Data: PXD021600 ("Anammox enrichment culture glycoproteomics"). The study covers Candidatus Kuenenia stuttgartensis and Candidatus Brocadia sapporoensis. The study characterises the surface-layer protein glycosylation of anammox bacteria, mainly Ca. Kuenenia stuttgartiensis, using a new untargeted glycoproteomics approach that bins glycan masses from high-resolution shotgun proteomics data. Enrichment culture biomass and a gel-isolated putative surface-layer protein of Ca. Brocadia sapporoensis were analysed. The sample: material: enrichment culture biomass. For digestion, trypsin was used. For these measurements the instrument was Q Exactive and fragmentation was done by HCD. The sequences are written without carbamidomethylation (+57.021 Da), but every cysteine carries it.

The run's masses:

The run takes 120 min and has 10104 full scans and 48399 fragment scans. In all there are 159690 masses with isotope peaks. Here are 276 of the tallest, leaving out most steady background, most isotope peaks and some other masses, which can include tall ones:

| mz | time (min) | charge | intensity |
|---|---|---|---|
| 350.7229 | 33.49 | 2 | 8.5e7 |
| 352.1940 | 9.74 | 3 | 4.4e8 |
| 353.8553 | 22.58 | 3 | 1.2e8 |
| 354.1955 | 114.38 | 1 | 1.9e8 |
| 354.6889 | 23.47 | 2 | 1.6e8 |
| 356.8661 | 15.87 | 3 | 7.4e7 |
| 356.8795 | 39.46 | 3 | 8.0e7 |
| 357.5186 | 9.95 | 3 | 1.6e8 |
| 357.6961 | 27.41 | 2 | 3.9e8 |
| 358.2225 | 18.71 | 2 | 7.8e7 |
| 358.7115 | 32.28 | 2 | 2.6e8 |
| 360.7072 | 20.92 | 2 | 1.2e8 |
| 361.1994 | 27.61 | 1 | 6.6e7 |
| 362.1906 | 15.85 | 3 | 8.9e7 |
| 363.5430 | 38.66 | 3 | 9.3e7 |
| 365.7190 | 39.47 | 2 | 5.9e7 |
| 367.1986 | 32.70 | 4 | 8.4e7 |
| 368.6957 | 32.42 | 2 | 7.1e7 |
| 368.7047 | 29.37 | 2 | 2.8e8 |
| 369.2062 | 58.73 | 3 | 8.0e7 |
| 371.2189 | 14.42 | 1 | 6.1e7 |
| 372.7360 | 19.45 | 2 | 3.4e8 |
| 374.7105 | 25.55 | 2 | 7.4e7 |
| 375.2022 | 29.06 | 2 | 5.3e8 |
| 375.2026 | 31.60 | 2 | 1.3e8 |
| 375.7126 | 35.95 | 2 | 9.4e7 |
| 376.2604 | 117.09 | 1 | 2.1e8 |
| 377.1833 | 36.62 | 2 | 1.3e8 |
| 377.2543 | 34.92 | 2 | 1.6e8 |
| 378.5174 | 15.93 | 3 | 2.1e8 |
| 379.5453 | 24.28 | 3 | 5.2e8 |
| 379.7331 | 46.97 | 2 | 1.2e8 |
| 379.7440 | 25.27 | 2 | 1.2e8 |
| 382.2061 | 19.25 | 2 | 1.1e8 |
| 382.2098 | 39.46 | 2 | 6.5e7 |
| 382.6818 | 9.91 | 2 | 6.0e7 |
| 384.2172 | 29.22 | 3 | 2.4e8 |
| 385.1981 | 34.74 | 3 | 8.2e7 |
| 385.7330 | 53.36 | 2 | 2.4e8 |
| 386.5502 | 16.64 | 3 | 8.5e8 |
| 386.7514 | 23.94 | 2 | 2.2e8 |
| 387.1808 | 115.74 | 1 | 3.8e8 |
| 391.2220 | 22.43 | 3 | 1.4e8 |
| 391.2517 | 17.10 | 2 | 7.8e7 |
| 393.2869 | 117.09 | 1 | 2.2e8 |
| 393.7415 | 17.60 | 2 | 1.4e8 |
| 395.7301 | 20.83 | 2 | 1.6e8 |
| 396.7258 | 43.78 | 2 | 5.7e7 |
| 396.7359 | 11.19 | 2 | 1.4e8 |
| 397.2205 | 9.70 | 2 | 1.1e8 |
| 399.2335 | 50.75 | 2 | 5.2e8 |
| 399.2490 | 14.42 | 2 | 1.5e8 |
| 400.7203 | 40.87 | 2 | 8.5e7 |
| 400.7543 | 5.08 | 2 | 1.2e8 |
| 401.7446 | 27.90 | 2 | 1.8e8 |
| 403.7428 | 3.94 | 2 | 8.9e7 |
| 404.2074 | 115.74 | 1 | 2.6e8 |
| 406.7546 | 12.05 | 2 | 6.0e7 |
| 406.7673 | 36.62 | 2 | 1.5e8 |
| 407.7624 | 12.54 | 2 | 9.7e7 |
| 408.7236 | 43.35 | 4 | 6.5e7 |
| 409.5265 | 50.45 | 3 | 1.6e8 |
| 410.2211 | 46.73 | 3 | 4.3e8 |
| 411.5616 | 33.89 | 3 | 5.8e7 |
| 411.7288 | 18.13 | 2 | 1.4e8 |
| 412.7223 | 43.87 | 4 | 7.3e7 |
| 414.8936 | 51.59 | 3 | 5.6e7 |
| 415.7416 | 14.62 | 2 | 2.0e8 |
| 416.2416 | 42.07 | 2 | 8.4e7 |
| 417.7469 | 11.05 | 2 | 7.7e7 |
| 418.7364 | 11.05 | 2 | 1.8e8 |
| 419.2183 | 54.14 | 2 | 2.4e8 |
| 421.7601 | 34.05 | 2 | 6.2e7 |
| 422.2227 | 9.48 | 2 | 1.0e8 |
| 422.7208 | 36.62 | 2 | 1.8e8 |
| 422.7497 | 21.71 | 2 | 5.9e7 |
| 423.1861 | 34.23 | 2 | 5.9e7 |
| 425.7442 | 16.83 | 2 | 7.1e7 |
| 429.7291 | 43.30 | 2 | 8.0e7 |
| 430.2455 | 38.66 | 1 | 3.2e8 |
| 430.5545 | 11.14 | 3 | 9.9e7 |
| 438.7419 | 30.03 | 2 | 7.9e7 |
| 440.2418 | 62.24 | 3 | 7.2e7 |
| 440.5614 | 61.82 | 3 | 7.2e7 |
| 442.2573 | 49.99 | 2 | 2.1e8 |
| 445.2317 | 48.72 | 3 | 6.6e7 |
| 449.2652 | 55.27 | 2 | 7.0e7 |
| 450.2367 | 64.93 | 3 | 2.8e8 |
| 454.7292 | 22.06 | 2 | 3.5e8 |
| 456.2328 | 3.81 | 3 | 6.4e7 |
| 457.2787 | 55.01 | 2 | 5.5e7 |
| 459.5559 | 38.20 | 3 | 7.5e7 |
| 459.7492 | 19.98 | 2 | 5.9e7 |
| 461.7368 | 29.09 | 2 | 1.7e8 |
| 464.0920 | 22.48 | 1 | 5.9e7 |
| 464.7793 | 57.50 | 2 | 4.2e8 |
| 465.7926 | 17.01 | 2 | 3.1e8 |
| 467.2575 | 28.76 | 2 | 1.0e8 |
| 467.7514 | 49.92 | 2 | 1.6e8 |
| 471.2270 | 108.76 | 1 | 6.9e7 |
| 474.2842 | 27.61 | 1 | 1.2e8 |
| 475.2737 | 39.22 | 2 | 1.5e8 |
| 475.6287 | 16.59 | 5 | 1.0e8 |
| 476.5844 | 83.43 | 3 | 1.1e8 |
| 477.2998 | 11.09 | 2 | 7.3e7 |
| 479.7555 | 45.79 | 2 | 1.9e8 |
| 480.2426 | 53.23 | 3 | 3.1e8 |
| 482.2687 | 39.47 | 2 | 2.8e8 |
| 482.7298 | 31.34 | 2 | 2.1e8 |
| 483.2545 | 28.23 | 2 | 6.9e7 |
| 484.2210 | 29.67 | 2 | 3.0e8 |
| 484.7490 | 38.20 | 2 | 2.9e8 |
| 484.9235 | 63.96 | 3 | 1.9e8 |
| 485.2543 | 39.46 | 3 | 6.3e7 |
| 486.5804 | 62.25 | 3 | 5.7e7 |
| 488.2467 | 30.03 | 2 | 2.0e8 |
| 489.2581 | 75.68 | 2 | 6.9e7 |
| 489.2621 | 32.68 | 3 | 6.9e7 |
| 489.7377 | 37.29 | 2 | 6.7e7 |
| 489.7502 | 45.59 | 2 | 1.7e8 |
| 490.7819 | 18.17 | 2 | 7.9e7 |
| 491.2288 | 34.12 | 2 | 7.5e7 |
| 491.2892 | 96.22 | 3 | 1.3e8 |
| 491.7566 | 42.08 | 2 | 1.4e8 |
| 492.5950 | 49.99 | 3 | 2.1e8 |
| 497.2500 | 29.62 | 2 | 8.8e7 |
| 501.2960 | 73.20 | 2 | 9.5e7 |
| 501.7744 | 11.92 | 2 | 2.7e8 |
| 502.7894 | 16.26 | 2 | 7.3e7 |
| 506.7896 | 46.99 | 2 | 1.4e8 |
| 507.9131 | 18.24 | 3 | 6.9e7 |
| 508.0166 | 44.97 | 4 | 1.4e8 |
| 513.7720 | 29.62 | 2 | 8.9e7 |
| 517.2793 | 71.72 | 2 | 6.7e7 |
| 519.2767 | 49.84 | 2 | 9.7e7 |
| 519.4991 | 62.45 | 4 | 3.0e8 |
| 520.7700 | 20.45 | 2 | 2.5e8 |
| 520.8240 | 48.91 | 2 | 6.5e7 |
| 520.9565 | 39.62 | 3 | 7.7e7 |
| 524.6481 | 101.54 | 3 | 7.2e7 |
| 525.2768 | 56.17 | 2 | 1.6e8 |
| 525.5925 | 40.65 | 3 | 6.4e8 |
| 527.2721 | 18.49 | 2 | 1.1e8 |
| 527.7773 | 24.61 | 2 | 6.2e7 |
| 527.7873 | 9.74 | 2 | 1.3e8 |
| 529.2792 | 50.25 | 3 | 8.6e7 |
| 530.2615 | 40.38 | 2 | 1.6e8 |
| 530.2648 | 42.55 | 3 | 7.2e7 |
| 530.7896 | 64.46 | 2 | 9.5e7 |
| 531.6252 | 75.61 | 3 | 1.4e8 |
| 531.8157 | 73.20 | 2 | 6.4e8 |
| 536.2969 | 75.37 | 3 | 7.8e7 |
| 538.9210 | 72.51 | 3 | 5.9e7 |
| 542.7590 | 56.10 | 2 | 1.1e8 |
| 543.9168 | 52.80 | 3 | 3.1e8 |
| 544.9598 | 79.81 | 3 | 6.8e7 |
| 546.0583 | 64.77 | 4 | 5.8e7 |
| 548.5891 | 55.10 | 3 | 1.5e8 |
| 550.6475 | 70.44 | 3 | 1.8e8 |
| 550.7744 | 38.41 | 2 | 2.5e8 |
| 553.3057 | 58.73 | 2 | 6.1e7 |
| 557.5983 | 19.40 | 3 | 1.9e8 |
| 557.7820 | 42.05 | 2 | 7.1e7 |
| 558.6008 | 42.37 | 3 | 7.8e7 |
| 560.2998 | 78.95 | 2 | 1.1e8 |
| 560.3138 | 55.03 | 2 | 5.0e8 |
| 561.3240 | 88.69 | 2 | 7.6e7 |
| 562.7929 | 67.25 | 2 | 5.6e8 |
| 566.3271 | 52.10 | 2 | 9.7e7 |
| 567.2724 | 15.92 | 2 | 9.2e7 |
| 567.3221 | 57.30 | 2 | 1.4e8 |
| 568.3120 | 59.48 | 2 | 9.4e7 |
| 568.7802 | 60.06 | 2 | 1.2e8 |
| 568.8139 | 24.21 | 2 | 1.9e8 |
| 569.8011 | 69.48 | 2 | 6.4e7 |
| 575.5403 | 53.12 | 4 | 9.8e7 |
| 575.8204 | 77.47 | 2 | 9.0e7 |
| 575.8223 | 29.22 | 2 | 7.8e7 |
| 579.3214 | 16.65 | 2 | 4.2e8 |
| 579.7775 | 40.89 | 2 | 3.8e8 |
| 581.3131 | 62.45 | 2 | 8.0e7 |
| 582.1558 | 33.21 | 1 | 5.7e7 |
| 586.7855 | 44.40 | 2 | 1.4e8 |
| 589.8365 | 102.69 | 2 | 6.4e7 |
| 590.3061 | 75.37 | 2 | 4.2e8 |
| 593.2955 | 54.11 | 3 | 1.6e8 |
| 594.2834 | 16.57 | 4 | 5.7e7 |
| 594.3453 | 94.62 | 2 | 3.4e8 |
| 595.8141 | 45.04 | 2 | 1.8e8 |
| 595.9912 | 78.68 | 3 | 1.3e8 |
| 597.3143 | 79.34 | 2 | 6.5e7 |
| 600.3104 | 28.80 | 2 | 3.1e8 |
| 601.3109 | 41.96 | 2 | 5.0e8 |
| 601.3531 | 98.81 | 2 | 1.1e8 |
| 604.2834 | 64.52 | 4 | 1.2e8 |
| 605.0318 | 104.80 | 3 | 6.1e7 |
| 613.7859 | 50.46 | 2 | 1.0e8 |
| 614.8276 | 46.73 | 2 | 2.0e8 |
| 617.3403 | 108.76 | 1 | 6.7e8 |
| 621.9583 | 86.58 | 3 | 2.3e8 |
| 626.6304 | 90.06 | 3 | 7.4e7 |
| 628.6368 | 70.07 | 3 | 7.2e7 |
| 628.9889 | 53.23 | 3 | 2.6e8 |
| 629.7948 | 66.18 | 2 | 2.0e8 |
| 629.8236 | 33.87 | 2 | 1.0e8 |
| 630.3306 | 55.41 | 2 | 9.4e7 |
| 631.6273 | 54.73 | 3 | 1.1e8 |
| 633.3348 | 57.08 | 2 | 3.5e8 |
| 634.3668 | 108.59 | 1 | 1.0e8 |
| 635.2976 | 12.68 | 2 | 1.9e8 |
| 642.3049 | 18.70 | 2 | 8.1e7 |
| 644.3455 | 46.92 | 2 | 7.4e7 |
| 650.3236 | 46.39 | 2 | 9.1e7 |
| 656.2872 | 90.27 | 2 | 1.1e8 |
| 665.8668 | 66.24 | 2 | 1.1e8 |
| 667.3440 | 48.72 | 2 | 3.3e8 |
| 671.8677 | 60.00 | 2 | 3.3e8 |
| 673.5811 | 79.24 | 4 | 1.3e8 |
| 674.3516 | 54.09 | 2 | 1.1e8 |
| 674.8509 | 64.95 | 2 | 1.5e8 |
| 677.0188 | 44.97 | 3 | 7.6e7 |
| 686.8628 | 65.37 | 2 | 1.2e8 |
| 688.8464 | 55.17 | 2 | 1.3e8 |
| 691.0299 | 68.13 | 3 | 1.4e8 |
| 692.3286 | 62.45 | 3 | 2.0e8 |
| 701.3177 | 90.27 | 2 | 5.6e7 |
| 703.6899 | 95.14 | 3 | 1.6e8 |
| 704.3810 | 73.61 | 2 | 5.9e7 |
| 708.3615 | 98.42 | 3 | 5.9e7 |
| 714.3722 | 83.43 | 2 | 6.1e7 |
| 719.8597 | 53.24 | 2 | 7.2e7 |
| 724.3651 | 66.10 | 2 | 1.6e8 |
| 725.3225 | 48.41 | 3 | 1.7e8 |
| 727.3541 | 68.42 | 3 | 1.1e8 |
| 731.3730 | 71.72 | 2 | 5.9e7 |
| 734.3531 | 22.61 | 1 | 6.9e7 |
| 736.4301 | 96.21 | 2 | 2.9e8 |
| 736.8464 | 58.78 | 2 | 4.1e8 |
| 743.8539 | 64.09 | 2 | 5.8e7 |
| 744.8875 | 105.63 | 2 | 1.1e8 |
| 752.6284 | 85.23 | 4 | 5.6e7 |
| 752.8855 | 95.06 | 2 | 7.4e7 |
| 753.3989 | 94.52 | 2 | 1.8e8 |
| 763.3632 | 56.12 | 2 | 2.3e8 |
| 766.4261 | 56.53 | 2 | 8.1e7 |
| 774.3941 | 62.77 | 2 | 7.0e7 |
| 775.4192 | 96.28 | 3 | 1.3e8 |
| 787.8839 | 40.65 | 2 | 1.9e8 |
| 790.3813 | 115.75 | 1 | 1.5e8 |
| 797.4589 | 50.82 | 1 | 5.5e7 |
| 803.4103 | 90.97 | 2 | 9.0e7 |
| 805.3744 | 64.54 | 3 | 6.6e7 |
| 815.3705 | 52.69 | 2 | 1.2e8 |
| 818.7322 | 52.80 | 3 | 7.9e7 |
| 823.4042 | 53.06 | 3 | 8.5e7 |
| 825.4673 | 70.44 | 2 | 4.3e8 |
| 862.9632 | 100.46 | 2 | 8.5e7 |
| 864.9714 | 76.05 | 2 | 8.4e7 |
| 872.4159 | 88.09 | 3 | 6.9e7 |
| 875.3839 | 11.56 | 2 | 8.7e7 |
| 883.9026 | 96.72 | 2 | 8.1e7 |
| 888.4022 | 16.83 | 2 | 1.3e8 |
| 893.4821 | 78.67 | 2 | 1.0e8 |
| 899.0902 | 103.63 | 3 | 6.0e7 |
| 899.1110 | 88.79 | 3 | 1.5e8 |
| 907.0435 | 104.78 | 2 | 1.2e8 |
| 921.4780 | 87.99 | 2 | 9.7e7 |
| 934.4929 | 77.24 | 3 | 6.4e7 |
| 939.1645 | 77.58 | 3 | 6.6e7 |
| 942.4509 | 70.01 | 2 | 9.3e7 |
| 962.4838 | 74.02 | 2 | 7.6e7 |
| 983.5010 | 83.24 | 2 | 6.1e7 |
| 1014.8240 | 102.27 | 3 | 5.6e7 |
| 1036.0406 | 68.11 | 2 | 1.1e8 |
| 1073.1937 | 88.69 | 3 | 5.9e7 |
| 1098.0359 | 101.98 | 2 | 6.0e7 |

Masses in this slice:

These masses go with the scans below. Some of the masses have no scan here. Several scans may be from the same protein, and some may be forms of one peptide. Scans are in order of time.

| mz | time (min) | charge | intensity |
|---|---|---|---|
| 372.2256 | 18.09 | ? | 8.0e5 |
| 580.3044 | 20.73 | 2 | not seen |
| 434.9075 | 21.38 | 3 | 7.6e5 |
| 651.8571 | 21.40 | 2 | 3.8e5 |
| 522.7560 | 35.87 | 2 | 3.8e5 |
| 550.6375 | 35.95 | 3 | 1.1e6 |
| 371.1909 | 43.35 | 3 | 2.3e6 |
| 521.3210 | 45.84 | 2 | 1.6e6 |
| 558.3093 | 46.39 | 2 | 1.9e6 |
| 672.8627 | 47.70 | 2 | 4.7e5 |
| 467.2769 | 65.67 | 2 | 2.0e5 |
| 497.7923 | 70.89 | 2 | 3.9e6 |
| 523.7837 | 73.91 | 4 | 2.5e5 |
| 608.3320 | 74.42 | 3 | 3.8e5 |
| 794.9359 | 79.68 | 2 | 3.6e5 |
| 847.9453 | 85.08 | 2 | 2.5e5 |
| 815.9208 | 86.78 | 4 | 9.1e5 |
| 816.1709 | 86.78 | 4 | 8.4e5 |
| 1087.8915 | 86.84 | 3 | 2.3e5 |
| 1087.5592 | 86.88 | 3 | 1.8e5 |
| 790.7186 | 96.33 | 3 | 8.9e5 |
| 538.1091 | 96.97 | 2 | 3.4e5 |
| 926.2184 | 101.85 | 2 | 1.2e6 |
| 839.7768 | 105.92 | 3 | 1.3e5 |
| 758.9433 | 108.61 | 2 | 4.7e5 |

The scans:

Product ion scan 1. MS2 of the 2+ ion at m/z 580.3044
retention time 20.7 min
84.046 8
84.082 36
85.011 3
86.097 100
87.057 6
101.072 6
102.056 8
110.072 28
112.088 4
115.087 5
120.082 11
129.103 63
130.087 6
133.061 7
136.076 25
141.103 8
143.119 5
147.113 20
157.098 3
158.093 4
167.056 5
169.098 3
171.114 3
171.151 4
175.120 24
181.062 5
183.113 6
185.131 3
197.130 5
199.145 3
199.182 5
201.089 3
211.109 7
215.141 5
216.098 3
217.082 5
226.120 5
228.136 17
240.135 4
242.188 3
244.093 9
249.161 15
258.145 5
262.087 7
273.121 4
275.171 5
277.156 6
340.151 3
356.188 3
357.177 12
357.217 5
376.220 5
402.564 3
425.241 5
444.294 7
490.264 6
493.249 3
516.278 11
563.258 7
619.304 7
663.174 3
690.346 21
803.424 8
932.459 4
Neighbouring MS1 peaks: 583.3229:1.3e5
Peak assignments:
84.046 → imm(E-H2O)
84.082 → imm(K-NH3)
86.097 → imm(L/I)
87.057 → imm(N)
102.056 → imm(E)
129.103 → y1-H2O
130.087 → y1-NH3
147.113 → y1
211.109 → b2-NH3
228.136 → b2
258.145 → y3-NH3
273.121 → int(NTG)
275.171 → y3
340.151 → b3-NH3
357.177 → b3
376.220 → y4
490.264 → y5
619.304 → y6
690.346 → y7
803.424 → y8
932.459 → y9
Call: INEIAENTGAK, 99%

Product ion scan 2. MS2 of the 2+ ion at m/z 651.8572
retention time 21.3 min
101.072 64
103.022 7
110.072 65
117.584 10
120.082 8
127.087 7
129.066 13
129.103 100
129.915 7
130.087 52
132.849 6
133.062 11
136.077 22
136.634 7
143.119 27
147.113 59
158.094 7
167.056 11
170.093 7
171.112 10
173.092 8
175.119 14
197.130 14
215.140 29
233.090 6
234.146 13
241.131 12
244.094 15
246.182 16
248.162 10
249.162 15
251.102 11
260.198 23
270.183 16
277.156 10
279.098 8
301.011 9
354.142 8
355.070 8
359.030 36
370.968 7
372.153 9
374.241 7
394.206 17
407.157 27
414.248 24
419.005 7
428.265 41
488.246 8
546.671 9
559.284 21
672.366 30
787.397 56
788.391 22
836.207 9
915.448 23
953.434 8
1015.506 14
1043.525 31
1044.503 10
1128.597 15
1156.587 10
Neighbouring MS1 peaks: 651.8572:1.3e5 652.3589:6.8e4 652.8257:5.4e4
Peak assignments:
101.072 → imm(Q)
129.103 → y1-H2O
130.087 → y1-NH3
147.113 → y1
241.131 → b2-NH3
260.198 → y2
372.153 → int(DQQ)
394.206 → b7++
488.246 → b4
559.284 → b5
672.366 → b6
787.397 → b7
915.448 → b8
1043.525 → b9
1128.597 → a10
1156.587 → b10
Call: TRTEALDQQIK, 99%

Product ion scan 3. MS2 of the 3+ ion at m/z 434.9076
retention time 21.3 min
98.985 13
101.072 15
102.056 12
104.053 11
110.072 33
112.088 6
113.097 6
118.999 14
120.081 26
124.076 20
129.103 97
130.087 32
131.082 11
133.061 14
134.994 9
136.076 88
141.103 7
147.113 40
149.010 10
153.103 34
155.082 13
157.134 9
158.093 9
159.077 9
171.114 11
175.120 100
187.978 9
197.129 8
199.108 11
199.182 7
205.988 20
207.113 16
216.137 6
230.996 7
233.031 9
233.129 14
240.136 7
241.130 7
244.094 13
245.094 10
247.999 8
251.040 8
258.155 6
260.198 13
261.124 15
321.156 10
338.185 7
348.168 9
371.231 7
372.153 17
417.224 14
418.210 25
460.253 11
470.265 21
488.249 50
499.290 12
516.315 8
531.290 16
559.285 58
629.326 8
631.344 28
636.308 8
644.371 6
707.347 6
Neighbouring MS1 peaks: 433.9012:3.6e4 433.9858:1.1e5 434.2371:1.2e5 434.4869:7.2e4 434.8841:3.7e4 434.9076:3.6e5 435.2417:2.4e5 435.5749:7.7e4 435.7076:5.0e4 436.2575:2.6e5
The same neutral mass as scan 2, at another charge and at about the same time. The peaks in common include scan 2's b4, b5, y1 and y2.
Peak assignments:
101.072 → imm(Q)
102.056 → imm(E)
112.088 → imm(R-NH3)
129.103 → y1-H2O
130.087 → y1-NH3
147.113 → y1
241.130 → b2-NH3
258.155 → b2
260.198 → y2
371.231 → y3-NH3
372.153 → int(DQQ)
460.253 → a4
488.249 → b4
499.290 → y4-NH3
516.315 → y4
531.290 → a5
559.285 → b5
631.344 → y5
Call: TRTEALDQQIK, 99%

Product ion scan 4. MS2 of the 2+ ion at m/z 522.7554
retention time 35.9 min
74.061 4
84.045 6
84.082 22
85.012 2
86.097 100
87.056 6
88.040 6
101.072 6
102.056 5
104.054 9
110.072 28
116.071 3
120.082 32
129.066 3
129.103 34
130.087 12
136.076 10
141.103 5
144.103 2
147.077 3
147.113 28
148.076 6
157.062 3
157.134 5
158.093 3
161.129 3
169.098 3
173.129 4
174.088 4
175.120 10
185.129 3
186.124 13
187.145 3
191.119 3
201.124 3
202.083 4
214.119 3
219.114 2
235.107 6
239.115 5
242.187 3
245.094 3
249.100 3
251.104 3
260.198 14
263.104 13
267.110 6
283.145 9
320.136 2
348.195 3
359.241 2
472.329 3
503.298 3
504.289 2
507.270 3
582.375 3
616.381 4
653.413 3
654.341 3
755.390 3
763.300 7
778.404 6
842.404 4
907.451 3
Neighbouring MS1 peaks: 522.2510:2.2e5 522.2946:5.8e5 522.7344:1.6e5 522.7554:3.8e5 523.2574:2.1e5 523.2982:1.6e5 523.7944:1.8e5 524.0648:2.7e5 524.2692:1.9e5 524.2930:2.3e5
Peak assignments:
74.061 → imm(T)
87.056 → a1
120.082 → imm(F)
158.093 → y1-NH3
174.088 → a2
175.120 → y1
202.083 → b2
507.270 → y4
654.341 → y5
755.390 → y6
Call: NSSTFNAFR picked at isotope +1, 80%

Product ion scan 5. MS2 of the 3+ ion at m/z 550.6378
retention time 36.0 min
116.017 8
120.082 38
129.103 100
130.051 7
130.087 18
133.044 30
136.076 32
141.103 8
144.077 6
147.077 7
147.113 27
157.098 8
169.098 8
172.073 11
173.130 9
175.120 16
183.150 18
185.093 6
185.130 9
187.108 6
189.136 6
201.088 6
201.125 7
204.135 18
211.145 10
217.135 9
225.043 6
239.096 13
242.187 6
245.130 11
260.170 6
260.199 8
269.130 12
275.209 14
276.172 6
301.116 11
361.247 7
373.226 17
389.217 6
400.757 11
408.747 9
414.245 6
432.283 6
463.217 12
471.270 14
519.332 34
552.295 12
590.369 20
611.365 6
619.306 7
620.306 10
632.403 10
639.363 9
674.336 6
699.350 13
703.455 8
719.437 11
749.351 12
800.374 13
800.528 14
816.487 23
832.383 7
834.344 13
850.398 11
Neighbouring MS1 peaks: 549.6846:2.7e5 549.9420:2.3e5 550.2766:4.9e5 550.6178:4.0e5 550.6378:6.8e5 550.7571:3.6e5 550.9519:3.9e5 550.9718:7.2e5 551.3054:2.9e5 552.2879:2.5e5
Peak assignments:
120.082 → imm(F)
129.103 → y1-H2O
130.087 → y1-NH3
136.076 → imm(Y)
147.113 → y1
260.170 → y4++
275.209 → y2
373.226 → int(PFK)
400.757 → y7++
519.332 → y4
590.369 → y5
620.306 → b5
703.455 → y6
749.351 → b6
832.383 → b7-H2O
850.398 → b7
Call: KYQEAETPLAPFKK, 99%
Probably mixed in: LKGACGSCPSSLATLK (3+, m/z 550.62): b2 242.187, y2 260.199, y3 361.247, y4 432.283, y6 632.403, b7 674.336, y7 719.437, y8 816.487

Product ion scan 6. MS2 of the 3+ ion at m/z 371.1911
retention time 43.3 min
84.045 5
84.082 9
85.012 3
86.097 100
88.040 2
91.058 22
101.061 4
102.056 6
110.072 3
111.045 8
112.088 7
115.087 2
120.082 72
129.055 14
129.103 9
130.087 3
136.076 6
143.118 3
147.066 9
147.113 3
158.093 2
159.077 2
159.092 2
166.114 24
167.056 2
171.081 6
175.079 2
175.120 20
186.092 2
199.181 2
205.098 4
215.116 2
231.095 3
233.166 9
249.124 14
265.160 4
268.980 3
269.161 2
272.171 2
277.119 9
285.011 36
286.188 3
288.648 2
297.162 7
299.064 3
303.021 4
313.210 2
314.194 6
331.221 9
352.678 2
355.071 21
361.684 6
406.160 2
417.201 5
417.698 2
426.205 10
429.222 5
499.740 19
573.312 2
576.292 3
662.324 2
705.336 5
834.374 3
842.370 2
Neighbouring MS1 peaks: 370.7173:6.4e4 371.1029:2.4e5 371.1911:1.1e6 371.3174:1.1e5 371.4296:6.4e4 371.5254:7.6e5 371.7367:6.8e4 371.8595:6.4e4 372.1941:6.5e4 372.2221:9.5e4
Peak assignments:
84.045 → imm(E-H2O)
86.097 → imm(L/I)
88.040 → imm(D)
102.056 → imm(E)
112.088 → imm(R-NH3)
120.082 → imm(F)
158.093 → y1-NH3
166.114 → y2++
175.120 → y1
215.116 → y3-NH3++
233.166 → a2
249.124 → int(FE-CO)
277.119 → int(FE)
288.648 → y4-NH3++
297.162 → y4++
313.210 → y2-H2O
314.194 → y2-NH3
331.221 → y2
352.678 → y5-H2O++
361.684 → y5++
406.160 → int(FEE)
417.201 → y6-H2O++
426.205 → y6++
429.222 → y3-NH3
499.740 → y7++
576.292 → y4-NH3
705.336 → y5-NH3
834.374 → y6-NH3
Call: IFEEFDRR, 99%

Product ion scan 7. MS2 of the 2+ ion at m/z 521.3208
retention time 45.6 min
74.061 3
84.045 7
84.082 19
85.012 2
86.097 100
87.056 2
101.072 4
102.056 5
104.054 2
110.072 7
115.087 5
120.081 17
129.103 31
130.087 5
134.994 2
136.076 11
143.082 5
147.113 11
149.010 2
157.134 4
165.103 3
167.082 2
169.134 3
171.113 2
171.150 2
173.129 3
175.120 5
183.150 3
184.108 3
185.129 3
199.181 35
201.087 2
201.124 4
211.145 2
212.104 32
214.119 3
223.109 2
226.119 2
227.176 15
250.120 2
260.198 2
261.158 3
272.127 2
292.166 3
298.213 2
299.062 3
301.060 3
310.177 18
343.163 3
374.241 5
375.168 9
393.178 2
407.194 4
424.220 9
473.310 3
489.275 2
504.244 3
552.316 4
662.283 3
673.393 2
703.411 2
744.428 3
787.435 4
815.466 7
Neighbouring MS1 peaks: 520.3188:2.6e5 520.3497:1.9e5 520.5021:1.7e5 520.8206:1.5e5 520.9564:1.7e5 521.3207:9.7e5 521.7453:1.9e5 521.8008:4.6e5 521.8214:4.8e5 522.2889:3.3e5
Peak assignments:
84.045 → imm(E-H2O)
84.082 → imm(K-NH3)
86.097 → imm(L/I)
87.056 → imm(N)
102.056 → imm(E)
115.087 → int(AA-CO)
129.103 → y1-H2O
130.087 → y1-NH3
143.082 → int(AA)
147.113 → y1
157.134 → int(LA-CO)
185.129 → int(LA)
199.181 → a2
201.087 → int(AE)
214.119 → int(VN)
227.176 → b2
260.198 → y2
272.127 → int(AAE)
298.213 → b3
343.163 → int(EVN)
374.241 → y3
473.310 → y4
673.393 → y6
744.428 → y7
815.466 → y8
Call: ILAAAEVNIK, 99%

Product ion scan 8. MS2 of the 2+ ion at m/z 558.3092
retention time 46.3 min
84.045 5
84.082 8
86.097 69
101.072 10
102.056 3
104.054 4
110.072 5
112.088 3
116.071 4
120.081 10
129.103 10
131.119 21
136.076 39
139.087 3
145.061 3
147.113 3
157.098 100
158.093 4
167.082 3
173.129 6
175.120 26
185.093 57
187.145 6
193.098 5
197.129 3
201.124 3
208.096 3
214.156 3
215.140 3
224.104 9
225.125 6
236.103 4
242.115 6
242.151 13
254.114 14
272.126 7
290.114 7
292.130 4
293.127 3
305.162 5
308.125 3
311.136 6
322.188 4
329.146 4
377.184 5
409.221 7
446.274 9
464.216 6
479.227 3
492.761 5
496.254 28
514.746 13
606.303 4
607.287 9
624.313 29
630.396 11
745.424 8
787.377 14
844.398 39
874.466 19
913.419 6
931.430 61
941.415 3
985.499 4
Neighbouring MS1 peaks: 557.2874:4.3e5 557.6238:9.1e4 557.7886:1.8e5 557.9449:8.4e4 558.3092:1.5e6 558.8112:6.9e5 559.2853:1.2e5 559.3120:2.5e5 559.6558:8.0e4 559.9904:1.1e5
Peak assignments:
84.045 → imm(E-H2O)
86.097 → imm(L/I)
101.072 → imm(Q)
102.056 → imm(E)
112.088 → imm(R-NH3)
158.093 → y1-NH3
175.120 → y1
214.156 → a2
225.125 → b2-NH3
242.151 → b2
446.274 → y4
492.761 → y9-H2O++
630.396 → y6
745.424 → y7
874.466 → y8
985.499 → y9-NH3
Call: LQEDAIASIR, 99%

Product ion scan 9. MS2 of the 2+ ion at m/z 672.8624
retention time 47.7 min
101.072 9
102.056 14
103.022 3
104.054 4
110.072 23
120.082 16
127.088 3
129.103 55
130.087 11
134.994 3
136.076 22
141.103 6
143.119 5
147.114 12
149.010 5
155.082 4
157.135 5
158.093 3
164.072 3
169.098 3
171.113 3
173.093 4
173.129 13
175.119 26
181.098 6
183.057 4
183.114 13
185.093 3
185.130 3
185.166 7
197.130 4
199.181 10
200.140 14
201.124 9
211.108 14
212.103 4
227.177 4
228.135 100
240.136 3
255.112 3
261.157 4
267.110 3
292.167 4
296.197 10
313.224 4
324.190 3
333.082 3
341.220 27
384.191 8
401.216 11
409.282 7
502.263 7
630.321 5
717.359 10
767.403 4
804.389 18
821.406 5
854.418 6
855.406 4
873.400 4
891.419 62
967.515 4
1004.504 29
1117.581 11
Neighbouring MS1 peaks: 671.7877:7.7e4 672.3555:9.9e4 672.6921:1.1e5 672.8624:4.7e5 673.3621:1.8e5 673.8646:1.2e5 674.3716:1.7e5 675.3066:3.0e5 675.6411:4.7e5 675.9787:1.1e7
Peak assignments:
101.072 → imm(Q)
102.056 → imm(E)
158.093 → y1-NH3
173.129 → int(LS-CO)
175.119 → y1
183.114 → int(LS-H2O)
199.181 → int(LL-CO)
200.140 → a2
201.124 → int(LS)
211.108 → b2-NH3
227.177 → int(LL)
228.135 → b2
313.224 → a3
324.190 → b3-NH3
341.220 → b3
384.191 → y3-NH3
401.216 → y3
502.263 → y4
630.321 → y5
717.359 → y6
804.389 → y7
891.419 → y8
1004.504 → y9
1117.581 → y10
Call: LNLLSSSQTPER, 99%

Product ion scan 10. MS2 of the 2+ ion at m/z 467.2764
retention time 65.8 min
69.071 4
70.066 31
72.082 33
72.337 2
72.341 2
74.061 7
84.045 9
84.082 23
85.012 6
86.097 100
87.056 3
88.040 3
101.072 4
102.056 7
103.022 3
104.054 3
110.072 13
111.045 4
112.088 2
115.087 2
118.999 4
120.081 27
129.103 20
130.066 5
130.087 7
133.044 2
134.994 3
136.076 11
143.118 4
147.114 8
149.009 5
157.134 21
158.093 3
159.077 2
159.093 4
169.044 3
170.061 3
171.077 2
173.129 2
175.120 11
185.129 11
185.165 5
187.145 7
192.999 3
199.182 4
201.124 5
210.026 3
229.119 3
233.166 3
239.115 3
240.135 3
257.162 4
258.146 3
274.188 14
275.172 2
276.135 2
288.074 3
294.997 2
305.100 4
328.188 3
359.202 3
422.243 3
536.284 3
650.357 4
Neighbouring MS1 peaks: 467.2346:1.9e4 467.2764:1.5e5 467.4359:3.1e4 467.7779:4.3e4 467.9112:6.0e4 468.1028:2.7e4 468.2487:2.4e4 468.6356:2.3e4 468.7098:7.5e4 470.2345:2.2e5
Peak assignments:
72.082 → imm(V)
84.045 → imm(Q-NH3)
84.082 → imm(K-NH3)
86.097 → imm(L/I)
88.040 → imm(D)
101.072 → imm(Q)
120.081 → imm(F)
129.103 → y1-H2O
130.087 → y1-NH3
147.114 → y1
157.134 → a2
185.129 → b2
201.124 → int(DI-CO)
229.119 → int(DI)
257.162 → y2-H2O
258.146 → y2-NH3
275.172 → y2
276.135 → int(FQ)
328.188 → int(LVD)
422.243 → y3
650.357 → y5
Call: ALVDIFQK, 99%

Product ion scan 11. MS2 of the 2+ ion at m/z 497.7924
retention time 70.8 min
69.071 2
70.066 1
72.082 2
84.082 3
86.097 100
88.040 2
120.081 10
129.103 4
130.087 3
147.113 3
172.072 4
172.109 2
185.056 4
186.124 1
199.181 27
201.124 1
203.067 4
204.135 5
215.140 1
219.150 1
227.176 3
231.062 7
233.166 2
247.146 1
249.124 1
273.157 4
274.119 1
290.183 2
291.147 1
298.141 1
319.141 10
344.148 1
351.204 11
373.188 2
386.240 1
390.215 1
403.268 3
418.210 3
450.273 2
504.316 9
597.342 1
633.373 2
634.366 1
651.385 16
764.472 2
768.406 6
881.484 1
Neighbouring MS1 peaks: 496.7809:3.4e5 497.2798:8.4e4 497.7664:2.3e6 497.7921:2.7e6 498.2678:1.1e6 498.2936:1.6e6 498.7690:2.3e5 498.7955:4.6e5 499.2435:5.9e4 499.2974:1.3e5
Peak assignments:
72.082 → imm(V)
84.082 → imm(K-NH3)
86.097 → imm(L/I)
120.081 → imm(F)
129.103 → y1-H2O
130.087 → y1-NH3
147.113 → y1
172.072 → int(GN)
186.124 → y2-H2O
199.181 → a2
204.135 → y2
219.150 → int(FV-CO)
227.176 → b2
247.146 → int(FV)
319.141 → int(GNF)
351.204 → y3
418.210 → int(GNFV)
450.273 → y4
597.342 → y5
768.406 → y7
881.484 → y8
Call: LIGNFVFGK, 99%

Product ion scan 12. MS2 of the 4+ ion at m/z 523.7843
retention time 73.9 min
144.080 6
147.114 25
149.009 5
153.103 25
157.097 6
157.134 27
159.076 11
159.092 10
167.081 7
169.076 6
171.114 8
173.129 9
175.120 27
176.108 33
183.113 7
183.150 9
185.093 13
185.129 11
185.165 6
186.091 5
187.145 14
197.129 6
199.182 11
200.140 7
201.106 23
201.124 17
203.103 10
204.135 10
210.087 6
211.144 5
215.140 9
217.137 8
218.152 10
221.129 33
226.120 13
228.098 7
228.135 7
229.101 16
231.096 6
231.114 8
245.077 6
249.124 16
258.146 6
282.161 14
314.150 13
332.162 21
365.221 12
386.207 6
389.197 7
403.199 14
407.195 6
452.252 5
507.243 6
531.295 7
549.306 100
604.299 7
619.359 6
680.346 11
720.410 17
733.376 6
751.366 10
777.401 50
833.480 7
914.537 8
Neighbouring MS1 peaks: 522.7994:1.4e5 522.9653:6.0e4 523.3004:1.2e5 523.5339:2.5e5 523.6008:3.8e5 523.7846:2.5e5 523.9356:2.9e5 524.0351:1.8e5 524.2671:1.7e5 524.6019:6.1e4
Peak assignments:
147.114 → y1
157.134 → a2
185.129 → b2
258.146 → y2-H2O
332.162 → y8+++
386.207 → y3-H2O
549.306 → b10++
604.299 → y5
751.366 → y6
Call: ALEDINKLVTDKFAEQEK picked at isotope +1, 55%

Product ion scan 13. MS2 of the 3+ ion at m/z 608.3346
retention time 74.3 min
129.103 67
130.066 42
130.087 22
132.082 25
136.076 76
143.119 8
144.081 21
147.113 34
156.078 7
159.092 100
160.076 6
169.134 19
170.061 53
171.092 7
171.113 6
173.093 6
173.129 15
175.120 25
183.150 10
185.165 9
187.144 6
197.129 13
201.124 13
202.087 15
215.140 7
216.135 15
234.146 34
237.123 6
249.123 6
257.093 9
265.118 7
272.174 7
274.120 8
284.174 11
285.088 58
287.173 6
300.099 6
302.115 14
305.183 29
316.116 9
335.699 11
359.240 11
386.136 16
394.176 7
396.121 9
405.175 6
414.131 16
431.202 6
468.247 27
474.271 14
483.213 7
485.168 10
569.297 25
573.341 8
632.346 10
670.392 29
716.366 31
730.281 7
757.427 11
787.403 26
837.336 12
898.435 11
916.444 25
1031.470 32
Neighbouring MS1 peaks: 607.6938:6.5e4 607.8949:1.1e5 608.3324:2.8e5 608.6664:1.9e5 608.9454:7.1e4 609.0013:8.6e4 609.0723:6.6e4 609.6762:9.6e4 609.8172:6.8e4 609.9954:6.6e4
Peak assignments:
136.076 → imm(Y)
175.120 → y1
287.173 → y5++
335.699 → y6++
359.240 → y3
474.271 → y4
573.341 → y5
632.346 → b5
670.392 → y6
757.427 → y7
Call: KFNEIITGYSPVDIAR, 90%

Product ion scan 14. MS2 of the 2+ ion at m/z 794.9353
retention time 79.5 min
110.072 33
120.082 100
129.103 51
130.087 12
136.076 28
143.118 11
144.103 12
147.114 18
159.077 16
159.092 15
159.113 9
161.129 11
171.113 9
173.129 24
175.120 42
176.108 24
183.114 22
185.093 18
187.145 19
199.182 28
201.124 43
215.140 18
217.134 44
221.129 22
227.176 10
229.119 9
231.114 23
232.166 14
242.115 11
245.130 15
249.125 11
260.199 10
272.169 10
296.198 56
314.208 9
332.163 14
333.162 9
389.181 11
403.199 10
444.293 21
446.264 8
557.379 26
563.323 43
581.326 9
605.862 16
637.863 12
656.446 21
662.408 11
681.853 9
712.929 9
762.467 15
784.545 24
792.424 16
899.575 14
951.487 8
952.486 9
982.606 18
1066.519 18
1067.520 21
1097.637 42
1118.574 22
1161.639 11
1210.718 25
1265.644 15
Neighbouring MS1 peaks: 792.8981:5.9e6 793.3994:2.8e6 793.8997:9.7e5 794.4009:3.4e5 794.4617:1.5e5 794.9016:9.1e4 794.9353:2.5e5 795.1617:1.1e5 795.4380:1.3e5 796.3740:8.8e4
Peak assignments:
120.082 → imm(F)
129.103 → y1-H2O
130.087 → y1-NH3
147.114 → y1
199.182 → a2
227.176 → b2
260.199 → y2
446.264 → y4
681.853 → y13++
1118.574 → y11
1265.644 → y12
Call: LLPFGSSAQIEGEIK, 90%
Probably mixed in: VTILDM[+15.9949]DKVLGLVR (2+, m/z 794.46): y1 175.120, b2 201.124, b3 314.208, y4 444.293, y5 557.379, y6 656.446, y7 784.545, y8 899.575, y10 1161.639

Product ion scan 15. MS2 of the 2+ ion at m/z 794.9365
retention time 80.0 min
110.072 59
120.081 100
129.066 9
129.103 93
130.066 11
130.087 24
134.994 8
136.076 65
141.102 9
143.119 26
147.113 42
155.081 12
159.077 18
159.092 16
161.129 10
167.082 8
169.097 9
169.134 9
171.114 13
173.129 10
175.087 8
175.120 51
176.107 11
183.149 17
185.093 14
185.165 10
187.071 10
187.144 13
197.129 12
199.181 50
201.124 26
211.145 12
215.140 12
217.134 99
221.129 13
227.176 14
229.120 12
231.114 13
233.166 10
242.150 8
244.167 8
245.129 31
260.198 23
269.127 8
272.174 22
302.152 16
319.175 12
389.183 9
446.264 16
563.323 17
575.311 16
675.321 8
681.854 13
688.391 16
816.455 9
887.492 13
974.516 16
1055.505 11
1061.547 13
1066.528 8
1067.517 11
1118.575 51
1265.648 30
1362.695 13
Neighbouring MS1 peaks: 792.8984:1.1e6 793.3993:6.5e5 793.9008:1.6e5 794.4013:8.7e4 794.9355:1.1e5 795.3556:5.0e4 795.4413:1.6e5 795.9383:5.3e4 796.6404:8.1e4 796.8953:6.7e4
Same precursor as scan 14 and at about the same time. Recurring here: that scan's b2, y1, y2, y4, y11, y12 and y13++.
Peak assignments:
120.081 → imm(F)
129.103 → y1-H2O
130.087 → y1-NH3
147.113 → y1
199.181 → a2
227.176 → b2
260.198 → y2
302.152 → int(PFG)
389.183 → int(PFGS)
446.264 → y4
575.311 → y5
681.854 → y13++
688.391 → y6
816.455 → y7
887.492 → y8
974.516 → y9
1061.547 → y10
1118.575 → y11
1265.648 → y12
1362.695 → y13
Call: LLPFGSSAQIEGEIK, 99%

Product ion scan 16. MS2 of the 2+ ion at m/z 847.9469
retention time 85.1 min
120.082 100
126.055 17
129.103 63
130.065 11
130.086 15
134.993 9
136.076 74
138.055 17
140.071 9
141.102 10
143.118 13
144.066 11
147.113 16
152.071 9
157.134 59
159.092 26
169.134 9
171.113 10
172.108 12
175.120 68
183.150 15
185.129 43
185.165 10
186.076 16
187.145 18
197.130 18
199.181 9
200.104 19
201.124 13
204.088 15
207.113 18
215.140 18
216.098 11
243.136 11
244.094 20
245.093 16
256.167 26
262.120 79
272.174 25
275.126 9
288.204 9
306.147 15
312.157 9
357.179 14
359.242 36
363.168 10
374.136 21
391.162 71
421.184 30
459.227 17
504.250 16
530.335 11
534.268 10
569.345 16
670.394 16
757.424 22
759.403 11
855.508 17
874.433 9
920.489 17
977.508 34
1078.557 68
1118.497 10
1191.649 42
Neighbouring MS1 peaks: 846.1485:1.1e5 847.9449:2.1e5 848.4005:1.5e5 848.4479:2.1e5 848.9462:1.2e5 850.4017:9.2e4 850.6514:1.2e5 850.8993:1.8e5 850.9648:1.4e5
Against scan 13, this peptide measures about 128.10 Da lighter. The peaks in common include that scan's y1, y3, y6 and y7. Shifted by that mass: scan 13's b5 to 504.250 (b4 here).
Peak assignments:
120.082 → imm(F)
136.076 → imm(Y)
169.134 → int(PV-CO)
175.120 → y1
187.145 → int(IT-CO)
197.130 → int(PV)
215.140 → int(IT)
216.098 → int(NE-CO)
243.136 → int(EI)
244.094 → int(NE)
245.093 → b2-NH3
262.120 → b2
312.157 → int(PVD)
357.179 → int(NEI)
359.242 → y3
363.168 → a3
374.136 → b3-NH3
391.162 → b3
504.250 → b4
670.394 → y6
757.424 → y7
920.489 → y8
977.508 → y9
1078.557 → y10
1191.649 → y11
Call: FNEIITGYSPVDIAR, 99%
Probably mixed in: AIAAYLWQHADNAEDDNDEIIR (3+, m/z 848.40): b2 185.129, b3 256.167, y2 288.204, y4 530.335, y6 759.403, y7 874.433, y9 1118.497

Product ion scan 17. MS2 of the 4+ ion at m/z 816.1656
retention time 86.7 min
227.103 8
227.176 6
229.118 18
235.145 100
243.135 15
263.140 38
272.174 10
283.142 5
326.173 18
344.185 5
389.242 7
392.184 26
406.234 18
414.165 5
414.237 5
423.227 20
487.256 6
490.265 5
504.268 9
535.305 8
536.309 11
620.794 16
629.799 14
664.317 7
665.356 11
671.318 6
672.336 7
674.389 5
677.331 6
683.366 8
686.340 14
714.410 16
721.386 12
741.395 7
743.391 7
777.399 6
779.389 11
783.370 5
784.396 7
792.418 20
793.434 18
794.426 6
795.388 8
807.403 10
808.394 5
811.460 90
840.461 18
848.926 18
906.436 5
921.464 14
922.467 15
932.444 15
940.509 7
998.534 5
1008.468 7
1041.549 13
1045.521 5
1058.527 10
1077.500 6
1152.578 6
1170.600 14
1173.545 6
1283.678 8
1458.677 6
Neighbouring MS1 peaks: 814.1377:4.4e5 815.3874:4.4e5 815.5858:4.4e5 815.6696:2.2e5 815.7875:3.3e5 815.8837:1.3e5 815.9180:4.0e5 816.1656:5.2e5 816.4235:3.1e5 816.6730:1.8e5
Peak assignments:
227.103 → int(EP)
227.176 → int(II)
229.118 → int(VE)
235.145 → a2
243.135 → int(EI)
263.140 → b2
326.173 → int(PLD)
344.185 → int(EIT)
389.242 → y3
392.184 → b3
406.234 → y7++
414.165 → int(PGGSD)
423.227 → int(PPLD)
487.256 → b4-H2O
504.268 → y4
536.309 → int(PPLDL)
665.356 → int(PPLDLE)
714.410 → y6
794.426 → y7-NH3
811.460 → y7
932.444 → b18++
940.509 → y8
1041.549 → y9
1045.521 → b20++
1152.578 → y10-H2O
1170.600 → y10
1283.678 → y11
Call: YVEITPGGSDHIIEHGGTLIETEPPLDLEK picked at isotope +2, 90%

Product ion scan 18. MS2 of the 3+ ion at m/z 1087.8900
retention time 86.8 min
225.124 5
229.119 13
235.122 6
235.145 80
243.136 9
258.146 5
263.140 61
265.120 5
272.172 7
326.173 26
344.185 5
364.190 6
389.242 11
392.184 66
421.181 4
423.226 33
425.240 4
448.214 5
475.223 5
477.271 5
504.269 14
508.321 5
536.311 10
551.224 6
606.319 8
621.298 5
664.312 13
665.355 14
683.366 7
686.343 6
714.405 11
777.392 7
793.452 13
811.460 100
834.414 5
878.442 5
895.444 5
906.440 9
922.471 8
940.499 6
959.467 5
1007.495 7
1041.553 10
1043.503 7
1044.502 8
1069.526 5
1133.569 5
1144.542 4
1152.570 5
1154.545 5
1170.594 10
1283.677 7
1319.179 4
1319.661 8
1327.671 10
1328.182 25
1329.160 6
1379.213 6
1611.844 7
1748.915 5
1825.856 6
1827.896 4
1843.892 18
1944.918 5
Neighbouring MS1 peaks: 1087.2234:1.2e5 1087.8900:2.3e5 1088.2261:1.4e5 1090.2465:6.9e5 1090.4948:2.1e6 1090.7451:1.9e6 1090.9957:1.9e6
Peak assignments:
225.124 → int(EI-H2O)
229.119 → int(VE)
235.145 → a2
243.136 → int(EI)
258.146 → y2-H2O
263.140 → b2
326.173 → int(PLD)
344.185 → int(EIT)
364.190 → a3
389.242 → y3
392.184 → b3
423.226 → int(PPLD)
504.269 → y4
536.311 → int(PPLDL)
551.224 → int(PGGSDH)
606.319 → b5
665.355 → int(PPLDLE)
714.405 → y6
793.452 → y7-H2O
811.460 → y7
940.499 → y8
1041.553 → y9
1152.570 → y10-H2O
1170.594 → y10
1283.677 → y11
1327.671 → y25++
1328.182 → y25++ isotope
1611.844 → y15
1748.915 → y16
Call: YVEITPGGSDHIIEHGGTLIETEPPLDLEK picked at isotope +2, 90%

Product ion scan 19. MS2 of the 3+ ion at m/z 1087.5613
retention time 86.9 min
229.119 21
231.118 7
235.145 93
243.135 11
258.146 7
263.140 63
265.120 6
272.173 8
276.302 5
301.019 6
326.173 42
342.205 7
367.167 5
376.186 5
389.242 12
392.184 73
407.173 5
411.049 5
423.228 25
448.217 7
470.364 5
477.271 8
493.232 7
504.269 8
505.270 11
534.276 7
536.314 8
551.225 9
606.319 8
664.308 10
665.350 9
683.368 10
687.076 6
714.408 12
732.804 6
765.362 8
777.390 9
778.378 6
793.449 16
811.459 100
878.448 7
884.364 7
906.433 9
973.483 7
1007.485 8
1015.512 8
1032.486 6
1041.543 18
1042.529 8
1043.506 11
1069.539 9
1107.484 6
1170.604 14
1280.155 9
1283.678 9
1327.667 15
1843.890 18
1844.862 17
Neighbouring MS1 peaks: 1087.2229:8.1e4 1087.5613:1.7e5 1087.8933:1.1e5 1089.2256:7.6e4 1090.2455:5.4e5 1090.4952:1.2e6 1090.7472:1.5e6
Peak assignments:
229.119 → int(VE)
235.145 → a2
243.135 → int(EI)
258.146 → y2-H2O
263.140 → b2
326.173 → int(PLD)
342.205 → int(VEI)
389.242 → y3
392.184 → b3
423.228 → int(PPLD)
477.271 → a4
504.269 → y4
505.270 → b4
536.314 → int(PPLDL)
551.225 → int(PGGSDH)
606.319 → b5
665.350 → int(PPLDLE)
714.408 → y6
793.449 → y7-H2O
811.459 → y7
1041.543 → y9
1170.604 → y10
1283.678 → y11
1327.667 → y25++
Call: YVEITPGGSDHIIEHGGTLIETEPPLDLEK picked at isotope +1, 90%

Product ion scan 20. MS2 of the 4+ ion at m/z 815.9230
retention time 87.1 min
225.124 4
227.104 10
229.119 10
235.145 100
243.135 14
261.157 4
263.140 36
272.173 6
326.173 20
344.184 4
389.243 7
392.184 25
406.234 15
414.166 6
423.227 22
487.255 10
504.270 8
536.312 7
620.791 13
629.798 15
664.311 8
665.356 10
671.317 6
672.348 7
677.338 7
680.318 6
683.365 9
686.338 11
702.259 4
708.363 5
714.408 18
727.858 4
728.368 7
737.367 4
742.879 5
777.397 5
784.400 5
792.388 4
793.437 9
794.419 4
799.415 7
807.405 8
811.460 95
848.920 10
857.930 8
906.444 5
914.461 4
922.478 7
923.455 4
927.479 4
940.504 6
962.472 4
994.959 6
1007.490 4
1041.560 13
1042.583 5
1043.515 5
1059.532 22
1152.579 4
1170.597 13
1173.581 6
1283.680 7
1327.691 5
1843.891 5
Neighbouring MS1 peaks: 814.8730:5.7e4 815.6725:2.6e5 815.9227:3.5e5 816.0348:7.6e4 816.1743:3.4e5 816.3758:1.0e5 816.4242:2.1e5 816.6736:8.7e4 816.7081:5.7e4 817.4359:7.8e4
Peak assignments:
225.124 → int(EI-H2O)
227.104 → int(EP)
229.119 → int(VE)
235.145 → a2
243.135 → int(EI)
263.140 → b2
326.173 → int(PLD)
344.184 → int(EIT)
389.243 → y3
392.184 → b3
406.234 → y7++
414.166 → int(PGGSD)
423.227 → int(PPLD)
487.255 → b4-H2O
504.270 → y4
536.312 → int(PPLDL)
665.356 → int(PPLDLE)
714.408 → y6
811.460 → y7
923.455 → b18-H2O++
940.504 → y8
1041.560 → y9
1152.579 → y10-H2O
1170.597 → y10
1283.680 → y11
1327.691 → y25++
Call: YVEITPGGSDHIIEHGGTLIETEPPLDLEK picked at isotope +1, 90%

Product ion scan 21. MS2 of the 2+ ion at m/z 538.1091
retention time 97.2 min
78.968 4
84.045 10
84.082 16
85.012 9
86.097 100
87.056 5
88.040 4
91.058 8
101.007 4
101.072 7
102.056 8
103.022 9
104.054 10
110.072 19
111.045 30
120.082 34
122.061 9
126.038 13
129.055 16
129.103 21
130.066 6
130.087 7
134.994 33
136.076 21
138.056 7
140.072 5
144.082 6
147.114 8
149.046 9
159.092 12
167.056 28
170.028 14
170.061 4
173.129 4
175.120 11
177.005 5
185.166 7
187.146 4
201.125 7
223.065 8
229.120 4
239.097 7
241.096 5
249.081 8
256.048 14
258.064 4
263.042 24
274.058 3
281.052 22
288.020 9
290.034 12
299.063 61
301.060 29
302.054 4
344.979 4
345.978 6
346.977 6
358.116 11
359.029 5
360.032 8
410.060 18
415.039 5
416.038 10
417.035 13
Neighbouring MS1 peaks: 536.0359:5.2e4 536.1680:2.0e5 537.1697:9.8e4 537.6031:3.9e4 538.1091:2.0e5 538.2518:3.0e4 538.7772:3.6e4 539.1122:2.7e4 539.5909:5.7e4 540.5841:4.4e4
Peak assignments: nothing assigned
Call: no confident match

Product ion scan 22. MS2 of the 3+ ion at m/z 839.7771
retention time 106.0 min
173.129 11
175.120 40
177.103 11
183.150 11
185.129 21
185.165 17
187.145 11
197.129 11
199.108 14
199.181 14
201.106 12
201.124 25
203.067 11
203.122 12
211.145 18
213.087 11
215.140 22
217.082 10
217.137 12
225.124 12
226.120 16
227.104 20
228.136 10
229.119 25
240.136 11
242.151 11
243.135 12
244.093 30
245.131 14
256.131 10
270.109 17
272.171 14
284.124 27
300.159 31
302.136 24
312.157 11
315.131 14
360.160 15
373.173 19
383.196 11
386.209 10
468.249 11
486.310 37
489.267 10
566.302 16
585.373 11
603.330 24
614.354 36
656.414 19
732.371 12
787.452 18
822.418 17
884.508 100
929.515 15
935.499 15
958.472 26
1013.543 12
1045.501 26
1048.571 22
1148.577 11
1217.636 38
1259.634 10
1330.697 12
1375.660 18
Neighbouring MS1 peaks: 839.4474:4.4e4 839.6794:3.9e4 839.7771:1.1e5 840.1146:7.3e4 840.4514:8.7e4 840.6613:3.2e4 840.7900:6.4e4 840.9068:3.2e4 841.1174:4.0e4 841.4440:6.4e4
Peak assignments:
175.120 → y1
203.067 → b2
284.124 → b3-H2O
302.136 → b3
373.173 → b4
468.249 → b5-H2O
486.310 → y4
585.373 → y5
656.414 → y6
787.452 → y7
884.508 → y8
1013.543 → y9
1217.636 → y11
Call: DSVALDTVASNIIGFEPMAVPTIR picked at isotope +1, 90%; DSVALDTVASN[+0.9840]IIGFEPMAVPTIR, 10%
The 1 Da shift has two readings: isotope or deamidation.

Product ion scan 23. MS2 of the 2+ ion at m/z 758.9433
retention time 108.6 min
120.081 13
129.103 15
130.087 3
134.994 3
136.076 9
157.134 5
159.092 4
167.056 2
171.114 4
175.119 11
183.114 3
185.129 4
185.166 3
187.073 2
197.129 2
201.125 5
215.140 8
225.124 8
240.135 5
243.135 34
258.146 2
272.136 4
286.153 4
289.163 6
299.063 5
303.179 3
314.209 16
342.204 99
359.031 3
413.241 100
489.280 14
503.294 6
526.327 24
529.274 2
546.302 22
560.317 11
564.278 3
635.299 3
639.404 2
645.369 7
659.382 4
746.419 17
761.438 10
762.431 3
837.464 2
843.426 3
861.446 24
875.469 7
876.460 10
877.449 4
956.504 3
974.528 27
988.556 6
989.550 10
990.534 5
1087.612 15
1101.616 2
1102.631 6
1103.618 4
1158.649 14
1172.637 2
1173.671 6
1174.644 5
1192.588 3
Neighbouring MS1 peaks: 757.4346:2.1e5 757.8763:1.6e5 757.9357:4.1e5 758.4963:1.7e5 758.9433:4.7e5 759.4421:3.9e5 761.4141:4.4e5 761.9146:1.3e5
Peak assignments:
120.081 → imm(F)
129.103 → y1-H2O
130.087 → y1-NH3
197.129 → b2-H2O
215.140 → b2
413.241 → y4-NH3
875.469 → b7
988.556 → b8
1087.612 → b9
1174.644 → b10
Call: TLR[+14.0157]EVDFIVSVPK, 20%; TLRE[+14.0157]VDFIVSVPK, 5%
These differ only in where the modification sits.

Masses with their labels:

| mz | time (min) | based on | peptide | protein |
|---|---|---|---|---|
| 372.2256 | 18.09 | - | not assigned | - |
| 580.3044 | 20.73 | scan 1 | INEIAENTGAK | Iron-sulfur cluster-binding protein (Q1Q0G5) |
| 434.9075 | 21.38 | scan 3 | TRTEALDQQIK | Uncharacterized protein (Q1PZY2) |
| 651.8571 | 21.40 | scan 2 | TRTEALDQQIK | Uncharacterized protein (Q1PZY2) |
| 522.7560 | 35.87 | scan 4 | NSSTFNAFR picked at isotope +1 (uncertain) | Iron-sulfur cluster-binding protein (Q1Q0G5), if the peptide is right |
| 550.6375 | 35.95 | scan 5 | KYQEAETPLAPFKK | Uncharacterized protein (Q1PZY2) |
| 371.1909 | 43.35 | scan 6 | IFEEFDRR | Uncharacterized protein (Q1PZY2) |
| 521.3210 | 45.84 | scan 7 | ILAAAEVNIK | Uncharacterized protein (Q1PZY2) |
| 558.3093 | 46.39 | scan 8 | LQEDAIASIR | Similar to ABC-transporter component (Q1Q2A0) |
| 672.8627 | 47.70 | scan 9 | LNLLSSSQTPER | Iron-sulfur cluster-binding protein (Q1Q0G5) |
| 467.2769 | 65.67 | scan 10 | ALVDIFQK | Iron-sulfur cluster-binding protein (Q1Q0G5) |
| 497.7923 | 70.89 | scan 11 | LIGNFVFGK | Similar to ABC-transporter component (Q1Q2A0) |
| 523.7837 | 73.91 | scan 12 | ALEDINKLVTDKFAEQEK picked at isotope +1 (uncertain) | Uncharacterized protein (Q1PZY2), if the peptide is right |
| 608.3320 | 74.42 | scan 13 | KFNEIITGYSPVDIAR | Uncharacterized protein (Q1PZY2) |
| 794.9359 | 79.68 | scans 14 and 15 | LLPFGSSAQIEGEIK | Uncharacterized protein (Q1PZY2) |
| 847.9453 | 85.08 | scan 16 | FNEIITGYSPVDIAR | Uncharacterized protein (Q1PZY2) |
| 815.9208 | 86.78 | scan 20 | YVEITPGGSDHIIEHGGTLIETEPPLDLEK picked at isotope +1 | Similar to ABC-transporter component (Q1Q2A0) |
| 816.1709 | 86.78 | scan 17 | YVEITPGGSDHIIEHGGTLIETEPPLDLEK picked at isotope +2 | Similar to ABC-transporter component (Q1Q2A0) |
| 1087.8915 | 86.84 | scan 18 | YVEITPGGSDHIIEHGGTLIETEPPLDLEK picked at isotope +2 | Similar to ABC-transporter component (Q1Q2A0) |
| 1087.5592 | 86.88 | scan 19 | YVEITPGGSDHIIEHGGTLIETEPPLDLEK picked at isotope +1 | Similar to ABC-transporter component (Q1Q2A0) |
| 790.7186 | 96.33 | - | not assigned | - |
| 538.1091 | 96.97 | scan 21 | not assigned | - |
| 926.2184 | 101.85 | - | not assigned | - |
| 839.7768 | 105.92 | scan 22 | DSVALDTVASNIIGFEPMAVPTIR picked at isotope +1 | Iron-sulfur cluster-binding protein (Q1Q0G5) |
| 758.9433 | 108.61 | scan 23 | TLR[+14.0157]EVDFIVSVPK (only a guess) | Iron-sulfur cluster-binding protein (Q1Q0G5), if the peptide is right |

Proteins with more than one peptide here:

- Scans 1, 9, 10 and 22: 4 peptides of Iron-sulfur cluster-binding protein (KsCSTR_12560, Q1Q0G5, Kuenenia stuttgartiensis). These scans cover residues 45-56, 67-74, 103-113 and 236-259 of its 396 residues. Scans 4 and 23 may belong here too.
- Scans 2, 3, 5, 6, 7, 13, 14, 15 and 16: 7 peptides of Uncharacterized protein (KsCSTR_06110, Q1PZY2, Kuenenia stuttgartiensis). These scans cover residues 145-158, 177-205, 278-292 and 333-348 of its 357 residues. Scan 12 may belong here too.
- Scans 8, 11, 17, 18, 19 and 20: 3 peptides of Similar to ABC-transporter component (kuste3376, Q1Q2A0, Kuenenia stuttgartiensis). These scans cover residues 122-131 and 140-178 of its 181 residues.